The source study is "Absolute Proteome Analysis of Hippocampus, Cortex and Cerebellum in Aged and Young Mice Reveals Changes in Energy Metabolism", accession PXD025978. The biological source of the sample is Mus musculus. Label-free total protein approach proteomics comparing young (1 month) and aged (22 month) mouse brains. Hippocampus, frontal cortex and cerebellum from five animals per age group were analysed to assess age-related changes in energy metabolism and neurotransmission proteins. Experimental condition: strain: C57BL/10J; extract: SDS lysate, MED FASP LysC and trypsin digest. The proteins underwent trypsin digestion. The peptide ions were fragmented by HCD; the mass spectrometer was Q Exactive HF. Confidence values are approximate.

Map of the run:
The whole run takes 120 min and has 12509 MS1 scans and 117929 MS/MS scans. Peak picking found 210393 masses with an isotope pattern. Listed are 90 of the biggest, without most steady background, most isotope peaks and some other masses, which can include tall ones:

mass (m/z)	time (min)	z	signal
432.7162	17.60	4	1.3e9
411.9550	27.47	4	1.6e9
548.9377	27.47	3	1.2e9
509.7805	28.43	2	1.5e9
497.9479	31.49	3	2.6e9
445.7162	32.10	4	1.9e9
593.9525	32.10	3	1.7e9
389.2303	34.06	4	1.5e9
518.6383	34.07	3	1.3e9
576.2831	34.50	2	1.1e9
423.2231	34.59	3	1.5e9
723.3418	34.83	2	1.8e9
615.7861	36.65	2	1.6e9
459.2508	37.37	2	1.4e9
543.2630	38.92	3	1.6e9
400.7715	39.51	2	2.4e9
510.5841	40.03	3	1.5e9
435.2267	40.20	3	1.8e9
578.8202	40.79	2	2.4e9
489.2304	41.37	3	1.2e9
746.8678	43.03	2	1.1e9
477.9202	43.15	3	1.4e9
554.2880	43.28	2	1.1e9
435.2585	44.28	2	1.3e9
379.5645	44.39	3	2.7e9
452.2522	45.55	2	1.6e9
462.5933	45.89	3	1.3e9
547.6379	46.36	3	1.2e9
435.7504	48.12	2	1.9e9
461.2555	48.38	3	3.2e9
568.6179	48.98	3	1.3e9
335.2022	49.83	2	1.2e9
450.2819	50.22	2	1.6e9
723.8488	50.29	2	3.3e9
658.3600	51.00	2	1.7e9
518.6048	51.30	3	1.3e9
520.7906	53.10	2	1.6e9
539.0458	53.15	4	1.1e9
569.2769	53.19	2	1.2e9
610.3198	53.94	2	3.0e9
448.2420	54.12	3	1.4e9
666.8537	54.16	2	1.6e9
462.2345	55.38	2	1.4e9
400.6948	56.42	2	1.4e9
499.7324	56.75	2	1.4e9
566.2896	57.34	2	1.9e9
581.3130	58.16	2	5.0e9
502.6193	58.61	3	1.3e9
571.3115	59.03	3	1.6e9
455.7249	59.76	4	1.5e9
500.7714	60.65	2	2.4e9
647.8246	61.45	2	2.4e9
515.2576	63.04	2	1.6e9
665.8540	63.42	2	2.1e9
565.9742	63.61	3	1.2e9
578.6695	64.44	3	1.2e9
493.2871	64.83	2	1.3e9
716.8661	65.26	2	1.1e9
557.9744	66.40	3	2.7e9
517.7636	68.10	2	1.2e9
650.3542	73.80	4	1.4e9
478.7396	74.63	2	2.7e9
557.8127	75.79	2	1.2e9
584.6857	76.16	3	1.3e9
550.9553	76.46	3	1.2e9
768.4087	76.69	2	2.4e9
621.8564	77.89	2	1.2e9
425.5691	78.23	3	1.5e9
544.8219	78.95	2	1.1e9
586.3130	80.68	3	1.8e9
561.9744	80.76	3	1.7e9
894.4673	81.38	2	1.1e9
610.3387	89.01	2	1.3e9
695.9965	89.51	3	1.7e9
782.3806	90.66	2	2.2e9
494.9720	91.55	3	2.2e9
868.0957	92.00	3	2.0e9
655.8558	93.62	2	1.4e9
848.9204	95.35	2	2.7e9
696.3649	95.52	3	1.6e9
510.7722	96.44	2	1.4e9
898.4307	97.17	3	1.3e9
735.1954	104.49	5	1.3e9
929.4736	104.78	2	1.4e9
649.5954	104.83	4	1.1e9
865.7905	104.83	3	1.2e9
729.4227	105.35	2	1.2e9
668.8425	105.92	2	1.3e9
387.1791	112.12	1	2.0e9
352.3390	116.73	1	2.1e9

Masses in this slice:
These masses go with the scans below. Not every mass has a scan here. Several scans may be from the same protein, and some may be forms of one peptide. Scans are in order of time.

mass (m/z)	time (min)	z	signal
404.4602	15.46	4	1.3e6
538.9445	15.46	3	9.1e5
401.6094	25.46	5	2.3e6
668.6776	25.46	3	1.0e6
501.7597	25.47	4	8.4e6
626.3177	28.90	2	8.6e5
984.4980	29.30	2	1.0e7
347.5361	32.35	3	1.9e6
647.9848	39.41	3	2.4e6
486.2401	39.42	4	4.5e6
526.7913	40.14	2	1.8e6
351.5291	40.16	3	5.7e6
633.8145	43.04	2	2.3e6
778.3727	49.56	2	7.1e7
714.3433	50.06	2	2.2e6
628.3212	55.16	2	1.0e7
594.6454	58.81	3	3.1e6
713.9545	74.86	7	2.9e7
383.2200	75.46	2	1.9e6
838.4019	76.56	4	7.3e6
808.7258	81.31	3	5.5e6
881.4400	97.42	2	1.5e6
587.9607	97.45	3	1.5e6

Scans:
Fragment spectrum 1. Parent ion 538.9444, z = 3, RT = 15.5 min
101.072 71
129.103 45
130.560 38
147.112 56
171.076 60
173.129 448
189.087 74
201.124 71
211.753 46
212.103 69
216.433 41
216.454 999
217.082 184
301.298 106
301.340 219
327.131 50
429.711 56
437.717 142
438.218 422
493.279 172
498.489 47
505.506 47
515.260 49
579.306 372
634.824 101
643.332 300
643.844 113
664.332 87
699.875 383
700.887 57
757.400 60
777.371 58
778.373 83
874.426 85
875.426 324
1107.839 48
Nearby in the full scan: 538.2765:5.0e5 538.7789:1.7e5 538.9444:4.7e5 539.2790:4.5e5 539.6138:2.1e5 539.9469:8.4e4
Best candidate: TDLQGDTPRQRAEK (confident)
Labelled peaks:
147.112 → y1
493.279 → y8²⁺
579.306 → y10²⁺
643.332 → y11²⁺
699.875 → y12²⁺
757.400 → y13²⁺
217.082 → b2
634.824 → b11²⁺
129.103 → y1-H2O
189.087 → a2
101.072 → Imm-Q

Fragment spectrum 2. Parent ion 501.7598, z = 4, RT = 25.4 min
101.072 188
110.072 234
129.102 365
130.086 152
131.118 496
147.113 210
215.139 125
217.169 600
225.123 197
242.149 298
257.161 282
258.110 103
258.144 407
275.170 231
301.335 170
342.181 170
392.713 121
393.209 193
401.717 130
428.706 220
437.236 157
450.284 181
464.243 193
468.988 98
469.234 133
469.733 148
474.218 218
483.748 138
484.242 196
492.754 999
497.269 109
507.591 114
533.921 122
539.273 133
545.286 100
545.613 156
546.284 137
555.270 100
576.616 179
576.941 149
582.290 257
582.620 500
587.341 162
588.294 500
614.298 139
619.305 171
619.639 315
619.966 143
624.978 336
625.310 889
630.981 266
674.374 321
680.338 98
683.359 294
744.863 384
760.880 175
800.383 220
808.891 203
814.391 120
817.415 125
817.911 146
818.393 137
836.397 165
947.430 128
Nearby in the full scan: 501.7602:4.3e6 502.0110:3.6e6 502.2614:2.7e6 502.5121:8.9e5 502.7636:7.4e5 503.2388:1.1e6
Best candidate: LQELHRAGGDLMHRDQK (confident)
Labelled peaks:
147.113 → y1
275.170 → y2
683.359 → y5
342.181 → y5²⁺
814.391 → y6
464.243 → y7²⁺
614.298 → y11²⁺
760.880 → y13²⁺
507.591 → y13³⁺
817.415 → y14²⁺
545.286 → y14³⁺
588.294 → y15³⁺
630.981 → y16³⁺
242.149 → b2
539.273 → b10²⁺
619.966 → b16³⁺
129.102 → y1-H2O
130.086 → y1-NH3
257.161 → y2-H2O
258.144 → y2-NH3
225.123 → b2-NH3
101.072 → Imm-Q
110.072 → Imm-H
817.911 → y14²⁺+i

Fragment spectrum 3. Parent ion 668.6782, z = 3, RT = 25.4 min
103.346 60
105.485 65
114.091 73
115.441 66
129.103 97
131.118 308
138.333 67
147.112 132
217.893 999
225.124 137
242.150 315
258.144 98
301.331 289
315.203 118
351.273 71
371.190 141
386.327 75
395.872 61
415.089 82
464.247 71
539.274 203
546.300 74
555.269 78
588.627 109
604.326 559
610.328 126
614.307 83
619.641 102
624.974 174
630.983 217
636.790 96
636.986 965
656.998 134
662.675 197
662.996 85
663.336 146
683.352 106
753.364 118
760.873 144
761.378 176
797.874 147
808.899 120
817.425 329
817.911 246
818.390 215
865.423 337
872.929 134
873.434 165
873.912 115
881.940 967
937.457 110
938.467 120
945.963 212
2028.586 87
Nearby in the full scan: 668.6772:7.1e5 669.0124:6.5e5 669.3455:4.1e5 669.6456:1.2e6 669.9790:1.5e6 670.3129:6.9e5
Same neutral mass as scan 2, in a different charge state and at about the same time. Recurring here: scan 2's b10²⁺, y1, y5, y7²⁺, y11²⁺, y13²⁺, y14²⁺ and y16³⁺.
Best candidate: LQELHRAGGDLMHRDQK (confident)
Labelled peaks:
147.112 → y1
546.300 → y4
683.352 → y5
464.247 → y7²⁺
614.307 → y11²⁺
760.873 → y13²⁺
817.425 → y14²⁺
881.940 → y15²⁺
945.963 → y16²⁺
630.983 → y16³⁺
242.150 → b2
371.190 → b3
539.274 → b10²⁺
865.423 → b15²⁺
129.103 → y1-H2O
258.144 → y2-NH3
808.899 → y14-NH3²⁺
872.929 → y15-H2O²⁺
873.434 → y15-NH3²⁺
937.457 → y16-NH3²⁺
225.124 → b2-NH3
662.675 → prec-H2O³⁺
662.996 → prec-NH3³⁺
663.336 → prec-NH3³⁺+i
761.378 → y13²⁺+i

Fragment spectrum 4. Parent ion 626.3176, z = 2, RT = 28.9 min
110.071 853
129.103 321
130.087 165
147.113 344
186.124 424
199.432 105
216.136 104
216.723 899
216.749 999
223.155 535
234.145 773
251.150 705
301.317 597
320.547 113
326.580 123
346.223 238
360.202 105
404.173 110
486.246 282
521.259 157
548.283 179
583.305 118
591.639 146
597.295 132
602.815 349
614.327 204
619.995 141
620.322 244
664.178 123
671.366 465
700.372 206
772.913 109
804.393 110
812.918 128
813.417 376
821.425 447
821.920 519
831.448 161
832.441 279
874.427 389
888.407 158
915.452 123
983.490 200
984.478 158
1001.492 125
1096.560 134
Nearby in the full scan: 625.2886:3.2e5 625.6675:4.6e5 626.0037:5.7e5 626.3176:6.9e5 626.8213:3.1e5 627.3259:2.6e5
Best candidate: no peptide assigned

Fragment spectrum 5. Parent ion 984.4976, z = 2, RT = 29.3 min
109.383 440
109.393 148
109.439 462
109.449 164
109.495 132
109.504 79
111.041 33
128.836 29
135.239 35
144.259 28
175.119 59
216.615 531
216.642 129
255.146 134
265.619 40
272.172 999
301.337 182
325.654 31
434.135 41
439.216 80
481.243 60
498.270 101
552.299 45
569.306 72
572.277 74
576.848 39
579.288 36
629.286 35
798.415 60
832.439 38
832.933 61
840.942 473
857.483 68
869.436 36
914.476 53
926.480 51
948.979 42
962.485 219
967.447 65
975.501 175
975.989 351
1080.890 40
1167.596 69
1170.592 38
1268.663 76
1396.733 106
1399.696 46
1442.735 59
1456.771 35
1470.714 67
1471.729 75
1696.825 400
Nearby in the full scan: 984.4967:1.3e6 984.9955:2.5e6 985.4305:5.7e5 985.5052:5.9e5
Best candidate: unidentified

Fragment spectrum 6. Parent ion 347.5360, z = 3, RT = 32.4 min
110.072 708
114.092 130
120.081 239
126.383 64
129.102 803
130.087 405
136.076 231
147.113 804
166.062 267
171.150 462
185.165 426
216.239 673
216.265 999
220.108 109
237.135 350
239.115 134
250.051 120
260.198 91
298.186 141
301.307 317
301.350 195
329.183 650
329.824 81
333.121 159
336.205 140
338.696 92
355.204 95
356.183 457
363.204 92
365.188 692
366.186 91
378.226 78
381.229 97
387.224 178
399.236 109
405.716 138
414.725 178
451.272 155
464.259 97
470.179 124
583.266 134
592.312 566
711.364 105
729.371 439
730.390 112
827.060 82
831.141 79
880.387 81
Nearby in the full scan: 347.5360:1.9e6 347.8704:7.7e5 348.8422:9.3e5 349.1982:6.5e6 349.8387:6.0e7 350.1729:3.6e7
Best candidate: IVVHTQCIK (confident)
Labelled peaks:
147.113 → y1
260.198 → y2
363.204 → y3
592.312 → y5
729.371 → y6
365.188 → y6²⁺
414.725 → y7²⁺
464.259 → y8²⁺
129.102 → y1-H2O
130.087 → y1-NH3
711.364 → y6-H2O
356.183 → y6-H2O²⁺
405.716 → y7-H2O²⁺
185.165 → a2
237.135 → int VH
239.115 → int HT
333.121 → int TQC
336.205 → int VVH
470.179 → int HTQC
110.072 → Imm-H

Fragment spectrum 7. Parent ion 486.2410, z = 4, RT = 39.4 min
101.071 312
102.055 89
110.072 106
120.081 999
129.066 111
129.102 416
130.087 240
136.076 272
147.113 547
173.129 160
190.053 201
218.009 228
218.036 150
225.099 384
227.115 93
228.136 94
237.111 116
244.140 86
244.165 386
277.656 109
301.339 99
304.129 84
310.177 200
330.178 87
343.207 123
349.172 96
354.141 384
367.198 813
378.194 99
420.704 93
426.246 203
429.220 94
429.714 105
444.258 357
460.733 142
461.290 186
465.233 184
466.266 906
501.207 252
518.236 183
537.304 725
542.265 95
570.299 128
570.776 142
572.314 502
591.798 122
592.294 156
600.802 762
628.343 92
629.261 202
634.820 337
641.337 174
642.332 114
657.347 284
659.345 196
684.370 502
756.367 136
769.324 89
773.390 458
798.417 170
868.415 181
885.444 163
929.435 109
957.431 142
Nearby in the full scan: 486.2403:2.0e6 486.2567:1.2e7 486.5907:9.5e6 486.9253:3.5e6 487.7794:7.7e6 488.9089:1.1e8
Best candidate: SHEFQLGNRVDEANTPK (confident)
Labelled peaks:
147.113 → y1
244.165 → y2
659.345 → y6
600.802 → y11²⁺
657.347 → y12²⁺
225.099 → b2
354.141 → b3
501.207 → b4
629.261 → b5
129.102 → y1-H2O
130.087 → y1-NH3
591.798 → y11-H2O²⁺
592.294 → y11-NH3²⁺
101.071 → Imm-Q
102.055 → Imm-E
110.072 → Imm-H
120.081 → Imm-F
Probably co-isolated: SRVTQSNFAVGYK, charge 3, m/z 486.26; its peaks: b2 244.140, y2 310.177, b3 343.207, y3 367.198, b4 444.258, y4 466.266, y5 537.304, b5 572.314, y6 684.370, b7 773.390, y7 798.417, y8 885.444

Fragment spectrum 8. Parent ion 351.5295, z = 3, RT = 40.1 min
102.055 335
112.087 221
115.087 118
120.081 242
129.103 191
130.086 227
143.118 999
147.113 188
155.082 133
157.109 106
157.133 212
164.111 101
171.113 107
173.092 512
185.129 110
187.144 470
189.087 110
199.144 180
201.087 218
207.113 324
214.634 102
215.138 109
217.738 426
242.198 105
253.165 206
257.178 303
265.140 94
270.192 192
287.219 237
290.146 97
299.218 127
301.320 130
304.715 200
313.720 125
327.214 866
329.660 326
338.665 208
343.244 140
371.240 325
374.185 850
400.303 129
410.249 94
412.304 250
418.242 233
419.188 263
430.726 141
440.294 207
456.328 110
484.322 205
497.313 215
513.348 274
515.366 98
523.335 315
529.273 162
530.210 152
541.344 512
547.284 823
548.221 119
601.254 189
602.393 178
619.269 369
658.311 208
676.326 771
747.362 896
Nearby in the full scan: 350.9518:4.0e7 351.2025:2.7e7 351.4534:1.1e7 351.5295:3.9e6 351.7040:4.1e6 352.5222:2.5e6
Best candidate: SFDTSLVRK (probable)
Labelled peaks:
147.113 → y1
515.366 → y4
602.393 → y5
129.103 → y1-H2O
130.086 → y1-NH3
207.113 → a2
112.087 → Imm-R-NH3
120.081 → Imm-F

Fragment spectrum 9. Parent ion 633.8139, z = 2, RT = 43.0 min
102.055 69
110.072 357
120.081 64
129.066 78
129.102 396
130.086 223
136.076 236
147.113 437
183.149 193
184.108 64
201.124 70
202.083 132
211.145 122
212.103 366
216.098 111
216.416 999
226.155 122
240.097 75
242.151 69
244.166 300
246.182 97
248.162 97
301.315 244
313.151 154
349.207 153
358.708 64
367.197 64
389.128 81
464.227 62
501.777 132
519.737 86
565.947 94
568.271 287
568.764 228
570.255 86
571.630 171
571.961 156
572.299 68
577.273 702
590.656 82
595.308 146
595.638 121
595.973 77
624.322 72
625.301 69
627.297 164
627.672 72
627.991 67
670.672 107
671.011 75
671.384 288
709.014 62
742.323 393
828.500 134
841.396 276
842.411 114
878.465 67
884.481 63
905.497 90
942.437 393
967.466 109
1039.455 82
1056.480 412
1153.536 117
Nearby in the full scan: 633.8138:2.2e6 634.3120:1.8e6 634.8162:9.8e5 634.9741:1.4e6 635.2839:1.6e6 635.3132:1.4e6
Best candidate: LPNTVDYDTTK (confident)
Labelled peaks:
147.113 → y1
248.162 → y2
349.207 → y3
464.227 → y4
627.297 → y5
742.323 → y6
841.396 → y7
942.437 → y8
1056.480 → y9
1153.536 → y10
577.273 → y10²⁺
211.145 → b2
129.102 → y1-H2O
130.086 → y1-NH3
1039.455 → y9-NH3
519.737 → y9-H2O²⁺
568.271 → y10-H2O²⁺
568.764 → y10-NH3²⁺
183.149 → a2
625.301 → prec-NH3²⁺
184.108 → int PN-CO
201.124 → int TV
212.103 → int PN
216.098 → int NT
313.151 → int PNT
136.076 → Imm-Y

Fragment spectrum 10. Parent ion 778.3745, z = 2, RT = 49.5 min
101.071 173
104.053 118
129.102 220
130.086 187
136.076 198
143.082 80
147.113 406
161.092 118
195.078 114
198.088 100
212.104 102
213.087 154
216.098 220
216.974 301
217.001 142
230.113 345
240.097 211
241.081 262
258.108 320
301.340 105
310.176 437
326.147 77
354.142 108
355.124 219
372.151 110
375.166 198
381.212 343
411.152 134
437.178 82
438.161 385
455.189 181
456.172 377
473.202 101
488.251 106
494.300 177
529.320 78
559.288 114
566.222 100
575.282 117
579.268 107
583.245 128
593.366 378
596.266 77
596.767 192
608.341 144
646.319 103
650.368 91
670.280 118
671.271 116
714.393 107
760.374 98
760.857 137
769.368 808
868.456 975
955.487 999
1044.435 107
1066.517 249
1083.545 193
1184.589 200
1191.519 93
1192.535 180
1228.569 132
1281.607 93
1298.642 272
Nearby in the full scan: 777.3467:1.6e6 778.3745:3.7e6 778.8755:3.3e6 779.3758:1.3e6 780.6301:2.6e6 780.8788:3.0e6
Best candidate: QENTQSPYNLAYK (confident)
Labelled peaks:
147.113 → y1
310.176 → y2
381.212 → y3
494.300 → y4
608.341 → y5
868.456 → y7
955.487 → y8
1083.545 → y9
1184.589 → y10
1298.642 → y11
258.108 → b2
372.151 → b3
473.202 → b4
129.102 → y1-H2O
130.086 → y1-NH3
1066.517 → y9-NH3
1281.607 → y11-NH3
240.097 → b2-H2O
241.081 → b2-NH3
354.142 → b3-H2O
355.124 → b3-NH3
455.189 → b4-H2O
456.172 → b4-NH3
583.245 → b5-H2O
670.280 → b6-H2O
1044.435 → b9-H2O
1228.569 → b11-H2O
101.071 → a1
230.113 → a2
769.368 → prec-H2O²⁺
198.088 → int NT-H2O
216.098 → int NT
375.166 → int PYN
488.251 → int PYNL
559.288 → int PYNLA
136.076 → Imm-Y

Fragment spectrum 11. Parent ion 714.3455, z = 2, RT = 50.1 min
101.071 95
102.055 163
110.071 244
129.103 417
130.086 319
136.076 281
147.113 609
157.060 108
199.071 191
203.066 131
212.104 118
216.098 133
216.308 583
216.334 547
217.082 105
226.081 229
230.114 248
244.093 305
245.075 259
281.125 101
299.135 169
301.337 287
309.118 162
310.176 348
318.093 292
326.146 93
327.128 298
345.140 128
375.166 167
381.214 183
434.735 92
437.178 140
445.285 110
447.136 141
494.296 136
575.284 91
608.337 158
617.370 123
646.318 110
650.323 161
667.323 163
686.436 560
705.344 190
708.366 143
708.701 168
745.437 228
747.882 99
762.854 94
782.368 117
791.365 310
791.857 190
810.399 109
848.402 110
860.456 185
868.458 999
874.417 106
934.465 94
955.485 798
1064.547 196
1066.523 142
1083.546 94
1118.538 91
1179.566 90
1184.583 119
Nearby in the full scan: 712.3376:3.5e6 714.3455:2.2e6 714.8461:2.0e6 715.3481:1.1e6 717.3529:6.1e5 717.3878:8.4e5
Against scan 10, this peptide measures about 128.06 Da lighter. The peaks in common include scan 10's y2, y3, y4, y5, y7, y8, y9 and y10. Shifted by that mass: scan 10's b3 to 244.093 (b2 here), b4 to 345.140 (b3 here).
Best candidate: ENTQSPYNLAYK (confident)
Labelled peaks:
147.113 → y1
310.176 → y2
381.214 → y3
494.296 → y4
608.337 → y5
868.458 → y7
434.735 → y7²⁺
955.485 → y8
1083.546 → y9
1184.583 → y10
244.093 → b2
345.140 → b3
129.103 → y1-H2O
130.086 → y1-NH3
1066.523 → y9-NH3
226.081 → b2-H2O
327.128 → b3-H2O
102.055 → a1
216.098 → a2
705.344 → prec-H2O²⁺
212.104 → int TQ-H2O
230.114 → int TQ
375.166 → int PYN
101.071 → Imm-Q
136.076 → Imm-Y

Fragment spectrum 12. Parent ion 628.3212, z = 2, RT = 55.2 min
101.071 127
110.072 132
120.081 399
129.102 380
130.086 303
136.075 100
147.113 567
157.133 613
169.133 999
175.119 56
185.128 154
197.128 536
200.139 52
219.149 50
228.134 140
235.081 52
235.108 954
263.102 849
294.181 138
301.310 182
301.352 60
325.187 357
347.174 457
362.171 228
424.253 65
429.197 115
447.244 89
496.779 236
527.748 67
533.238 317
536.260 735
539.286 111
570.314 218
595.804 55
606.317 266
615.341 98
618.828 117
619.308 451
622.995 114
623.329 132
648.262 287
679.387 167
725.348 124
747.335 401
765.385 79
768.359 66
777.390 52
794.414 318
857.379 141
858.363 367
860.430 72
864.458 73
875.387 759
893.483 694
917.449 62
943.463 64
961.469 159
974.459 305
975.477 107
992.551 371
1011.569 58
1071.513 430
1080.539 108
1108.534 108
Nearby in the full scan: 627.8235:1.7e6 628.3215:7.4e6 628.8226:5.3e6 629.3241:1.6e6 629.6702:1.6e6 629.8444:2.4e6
Best candidate: AIPVQVDGEPCK (confident)
Labelled peaks:
147.113 → y1
347.174 → y3
533.238 → y5
648.262 → y6
747.335 → y7
875.387 → y8
974.459 → y9
1071.513 → y10
536.260 → y10²⁺
185.128 → b2
129.102 → y1-H2O
130.086 → y1-NH3
857.379 → y8-H2O
858.363 → y8-NH3
429.197 → y8-H2O²⁺
527.748 → y10-NH3²⁺
157.133 → a2
325.187 → int PVQ
424.253 → int PVQV
101.071 → Imm-Q

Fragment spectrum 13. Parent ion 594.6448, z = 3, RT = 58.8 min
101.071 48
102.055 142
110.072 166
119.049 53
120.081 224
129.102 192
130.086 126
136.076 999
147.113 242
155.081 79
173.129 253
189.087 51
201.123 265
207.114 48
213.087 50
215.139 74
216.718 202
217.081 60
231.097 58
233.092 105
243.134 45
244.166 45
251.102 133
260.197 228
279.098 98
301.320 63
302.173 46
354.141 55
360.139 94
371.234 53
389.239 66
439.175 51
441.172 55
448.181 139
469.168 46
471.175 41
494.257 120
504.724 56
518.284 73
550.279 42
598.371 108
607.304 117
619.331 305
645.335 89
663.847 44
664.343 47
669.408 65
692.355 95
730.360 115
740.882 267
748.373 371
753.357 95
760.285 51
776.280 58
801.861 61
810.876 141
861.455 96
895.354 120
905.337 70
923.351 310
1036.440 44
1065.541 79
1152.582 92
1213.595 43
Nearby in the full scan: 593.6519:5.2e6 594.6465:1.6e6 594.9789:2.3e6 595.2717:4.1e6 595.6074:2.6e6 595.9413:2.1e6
Best candidate: QAKAGLGDWTGQALTHK (possible)
Labelled peaks:
147.113 → y1
663.847 → y12²⁺
692.355 → y13²⁺
1213.595 → b12
607.304 → b12²⁺
129.102 → y1-H2O
130.086 → y1-NH3
740.882 → b15-H2O²⁺
101.071 → a1
110.072 → Imm-H
664.343 → y12²⁺+i
Probably co-isolated: YDTDHSGFIETEELK, charge 3, m/z 595.27; its peaks: y2 260.197, b2 279.098, y3 389.239, y4 518.284, y5 619.331, y6 748.373, b7 776.280, y7 861.455, b8 923.351, b9 1036.440, y9 1065.541, y10 1152.582

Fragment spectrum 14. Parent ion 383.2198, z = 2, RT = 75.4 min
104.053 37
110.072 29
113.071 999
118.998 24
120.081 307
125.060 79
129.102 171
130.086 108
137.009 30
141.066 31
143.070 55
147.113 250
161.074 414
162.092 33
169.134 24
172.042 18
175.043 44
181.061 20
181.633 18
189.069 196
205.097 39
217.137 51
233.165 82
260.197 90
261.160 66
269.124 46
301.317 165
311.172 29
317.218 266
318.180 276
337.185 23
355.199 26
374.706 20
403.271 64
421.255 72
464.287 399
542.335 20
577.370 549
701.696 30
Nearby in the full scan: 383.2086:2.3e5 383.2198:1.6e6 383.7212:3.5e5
Best candidate: GMLFGLK (confident)
Labelled peaks:
147.113 → y1
260.197 → y2
317.218 → y3
464.287 → y4
577.370 → y5
189.069 → b2
129.102 → y1-H2O
130.086 → y1-NH3
161.074 → a2
374.706 → prec-NH3²⁺
205.097 → int FG
233.165 → int LF-CO
261.160 → int LF
318.180 → int LFG
104.053 → Imm-M
120.081 → Imm-F

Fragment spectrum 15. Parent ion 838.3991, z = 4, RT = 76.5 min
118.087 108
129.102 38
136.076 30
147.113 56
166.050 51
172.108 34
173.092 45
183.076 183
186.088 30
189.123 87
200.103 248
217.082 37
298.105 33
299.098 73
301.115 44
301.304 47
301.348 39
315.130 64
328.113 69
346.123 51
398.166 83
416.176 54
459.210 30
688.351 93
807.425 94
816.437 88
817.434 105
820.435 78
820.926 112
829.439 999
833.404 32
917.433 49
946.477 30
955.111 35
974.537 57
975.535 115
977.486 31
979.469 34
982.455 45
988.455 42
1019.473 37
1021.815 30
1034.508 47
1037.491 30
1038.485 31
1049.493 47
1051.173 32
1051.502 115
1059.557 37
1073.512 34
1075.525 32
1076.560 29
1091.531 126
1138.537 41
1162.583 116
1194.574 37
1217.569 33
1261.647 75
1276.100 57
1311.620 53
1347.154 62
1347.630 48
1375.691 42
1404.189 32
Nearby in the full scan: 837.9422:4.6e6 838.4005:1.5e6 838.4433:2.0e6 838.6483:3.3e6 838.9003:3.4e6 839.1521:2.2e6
Best candidate: AQDTELAAYLENRQHYQMIQREDQETAV (probable)
Labelled peaks:
118.087 → y1
189.123 → y2
1073.512 → y17²⁺
1194.574 → y19²⁺
1276.100 → y20²⁺
1311.620 → y21²⁺
1347.154 → y22²⁺
1051.173 → y26³⁺
200.103 → b2
315.130 → b3
416.176 → b4
1138.537 → b19²⁺
183.076 → b2-NH3
298.105 → b3-NH3
398.166 → b4-H2O
172.108 → a2
328.113 → int DTE-H2O
346.123 → int DTE
459.210 → int DTEL
136.076 → Imm-Y
1051.502 → y26³⁺+i

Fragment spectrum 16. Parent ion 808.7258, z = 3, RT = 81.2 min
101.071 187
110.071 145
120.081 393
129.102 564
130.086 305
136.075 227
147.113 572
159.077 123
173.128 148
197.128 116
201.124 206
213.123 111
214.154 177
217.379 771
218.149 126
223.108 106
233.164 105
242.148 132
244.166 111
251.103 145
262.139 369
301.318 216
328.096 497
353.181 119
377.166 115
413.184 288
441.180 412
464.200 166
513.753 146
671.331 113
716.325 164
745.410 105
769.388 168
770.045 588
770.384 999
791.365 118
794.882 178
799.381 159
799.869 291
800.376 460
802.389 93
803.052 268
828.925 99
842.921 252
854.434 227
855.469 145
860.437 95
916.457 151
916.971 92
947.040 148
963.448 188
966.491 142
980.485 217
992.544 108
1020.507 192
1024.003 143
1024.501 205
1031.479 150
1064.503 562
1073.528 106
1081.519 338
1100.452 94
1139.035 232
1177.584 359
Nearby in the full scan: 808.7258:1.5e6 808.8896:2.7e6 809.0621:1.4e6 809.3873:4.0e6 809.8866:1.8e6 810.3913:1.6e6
Best candidate: not identified

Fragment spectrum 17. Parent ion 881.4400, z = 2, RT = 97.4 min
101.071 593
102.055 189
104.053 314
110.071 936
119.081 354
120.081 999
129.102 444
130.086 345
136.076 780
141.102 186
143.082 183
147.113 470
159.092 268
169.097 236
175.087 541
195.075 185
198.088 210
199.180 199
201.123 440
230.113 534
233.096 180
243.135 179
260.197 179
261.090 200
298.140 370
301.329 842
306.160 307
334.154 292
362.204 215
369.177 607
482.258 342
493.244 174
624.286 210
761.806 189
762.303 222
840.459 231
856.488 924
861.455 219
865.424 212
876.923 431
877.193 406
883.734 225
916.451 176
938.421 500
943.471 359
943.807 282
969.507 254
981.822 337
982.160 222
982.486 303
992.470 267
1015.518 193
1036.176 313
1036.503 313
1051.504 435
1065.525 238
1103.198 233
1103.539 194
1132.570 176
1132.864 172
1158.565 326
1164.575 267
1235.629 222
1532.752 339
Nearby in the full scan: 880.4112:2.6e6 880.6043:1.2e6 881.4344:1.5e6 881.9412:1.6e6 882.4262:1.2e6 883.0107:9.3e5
Best candidate: TQPAEAIIWQMGTGMK (confident)
Labelled peaks:
147.113 → y1
493.244 → y5
624.286 → y6
938.421 → y8
1051.504 → y9
1235.629 → y11
1532.752 → y14
230.113 → b2
129.102 → y1-H2O
130.086 → y1-NH3
101.071 → Imm-Q
102.055 → Imm-E
104.053 → Imm-M
159.092 → Imm-W

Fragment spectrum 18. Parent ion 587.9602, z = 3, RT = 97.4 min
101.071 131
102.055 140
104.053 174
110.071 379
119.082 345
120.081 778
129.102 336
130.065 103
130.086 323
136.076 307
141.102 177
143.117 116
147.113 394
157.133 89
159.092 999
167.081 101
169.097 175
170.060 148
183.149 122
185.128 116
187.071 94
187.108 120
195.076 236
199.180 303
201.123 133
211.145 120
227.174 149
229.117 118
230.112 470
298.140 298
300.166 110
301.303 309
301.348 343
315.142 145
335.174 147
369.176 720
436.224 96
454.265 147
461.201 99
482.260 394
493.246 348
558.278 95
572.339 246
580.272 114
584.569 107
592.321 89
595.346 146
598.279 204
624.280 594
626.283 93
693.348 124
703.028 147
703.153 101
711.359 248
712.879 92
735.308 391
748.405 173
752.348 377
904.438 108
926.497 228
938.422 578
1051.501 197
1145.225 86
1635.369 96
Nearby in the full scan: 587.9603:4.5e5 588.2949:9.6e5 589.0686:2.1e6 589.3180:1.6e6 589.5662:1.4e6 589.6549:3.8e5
The same neutral mass as scan 17, in a different charge state and at about the same time. Shared peaks include scan 17's b2, y1, y5, y6, y8 and y9.
Best candidate: TQPAEAIIWQMGTGMK (confident)
Labelled peaks:
147.113 → y1
335.174 → y3
436.224 → y4
493.246 → y5
624.280 → y6
752.348 → y7
938.422 → y8
1051.501 → y9
230.112 → b2
598.279 → b6
711.359 → b7
129.102 → y1-H2O
130.086 → y1-NH3
735.308 → y7-NH3
461.201 → y8-NH3²⁺
580.272 → b6-H2O
693.348 → b7-H2O
298.140 → int PAE
369.176 → int PAEA
482.260 → int PAEAI
595.346 → int PAEAII
101.071 → Imm-Q
102.055 → Imm-E
104.053 → Imm-M
159.092 → Imm-W

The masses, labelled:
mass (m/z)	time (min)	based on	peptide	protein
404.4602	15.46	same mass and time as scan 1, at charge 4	TDLQGDTPRQRAEK	Dgkz
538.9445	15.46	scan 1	TDLQGDTPRQRAEK	Dgkz
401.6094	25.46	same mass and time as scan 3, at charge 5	LQELHRAGGDLMHRDQK	Dgkz
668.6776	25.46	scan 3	LQELHRAGGDLMHRDQK	Dgkz
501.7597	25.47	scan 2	LQELHRAGGDLMHRDQK	Dgkz
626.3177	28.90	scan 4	unassigned	-
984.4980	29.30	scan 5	unassigned	-
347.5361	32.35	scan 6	IVVHTQCIK	Dgkz
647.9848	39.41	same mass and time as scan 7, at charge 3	SHEFQLGNRVDEANTPK	Ksr2
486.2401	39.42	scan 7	SHEFQLGNRVDEANTPK	Ksr2
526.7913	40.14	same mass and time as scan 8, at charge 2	SFDTSLVRK	Atp6ap2
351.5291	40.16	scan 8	SFDTSLVRK	Atp6ap2
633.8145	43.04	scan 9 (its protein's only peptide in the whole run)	LPNTVDYDTTK	Brinp3 (rests on one peptide)
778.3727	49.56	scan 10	QENTQSPYNLAYK	Atp6ap2
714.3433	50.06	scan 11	ENTQSPYNLAYK	Atp6ap2
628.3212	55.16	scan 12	AIPVQVDGEPCK	Dgkz
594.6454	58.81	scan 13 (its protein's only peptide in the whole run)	QAKAGLGDWTGQALTHK (uncertain)	Csnk1e, if the peptide is right (rests on one peptide)
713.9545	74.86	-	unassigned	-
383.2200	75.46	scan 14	GMLFGLK	Ksr2
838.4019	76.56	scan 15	AQDTELAAYLENRQHYQMIQREDQETAV	Dgkz
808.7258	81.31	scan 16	unassigned	-
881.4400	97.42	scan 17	TQPAEAIIWQMGTGMK	Ksr2
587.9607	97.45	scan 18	TQPAEAIIWQMGTGMK	Ksr2

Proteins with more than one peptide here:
- Scans 1, 2, 3, 6, 12 and 15: 5 peptides of Diacylglycerol kinase zeta (Dgkz, Q80UP3). These scans cover residues 136-144, 595-606, 807-823 and 888-929 of its 929 residues.
- Scans 7, 14, 17 and 18: 3 peptides of Kinase suppressor of Ras 2 (Ksr2, Q3UVC0). These scans cover residues 314-330, 432-438 and 877-892 of its 951 residues.
- Scans 8, 10 and 11: 3 peptides of Renin receptor (Atp6ap2, Q9CYN9). These scans cover residues 269-277 and 286-298 of its 350 residues.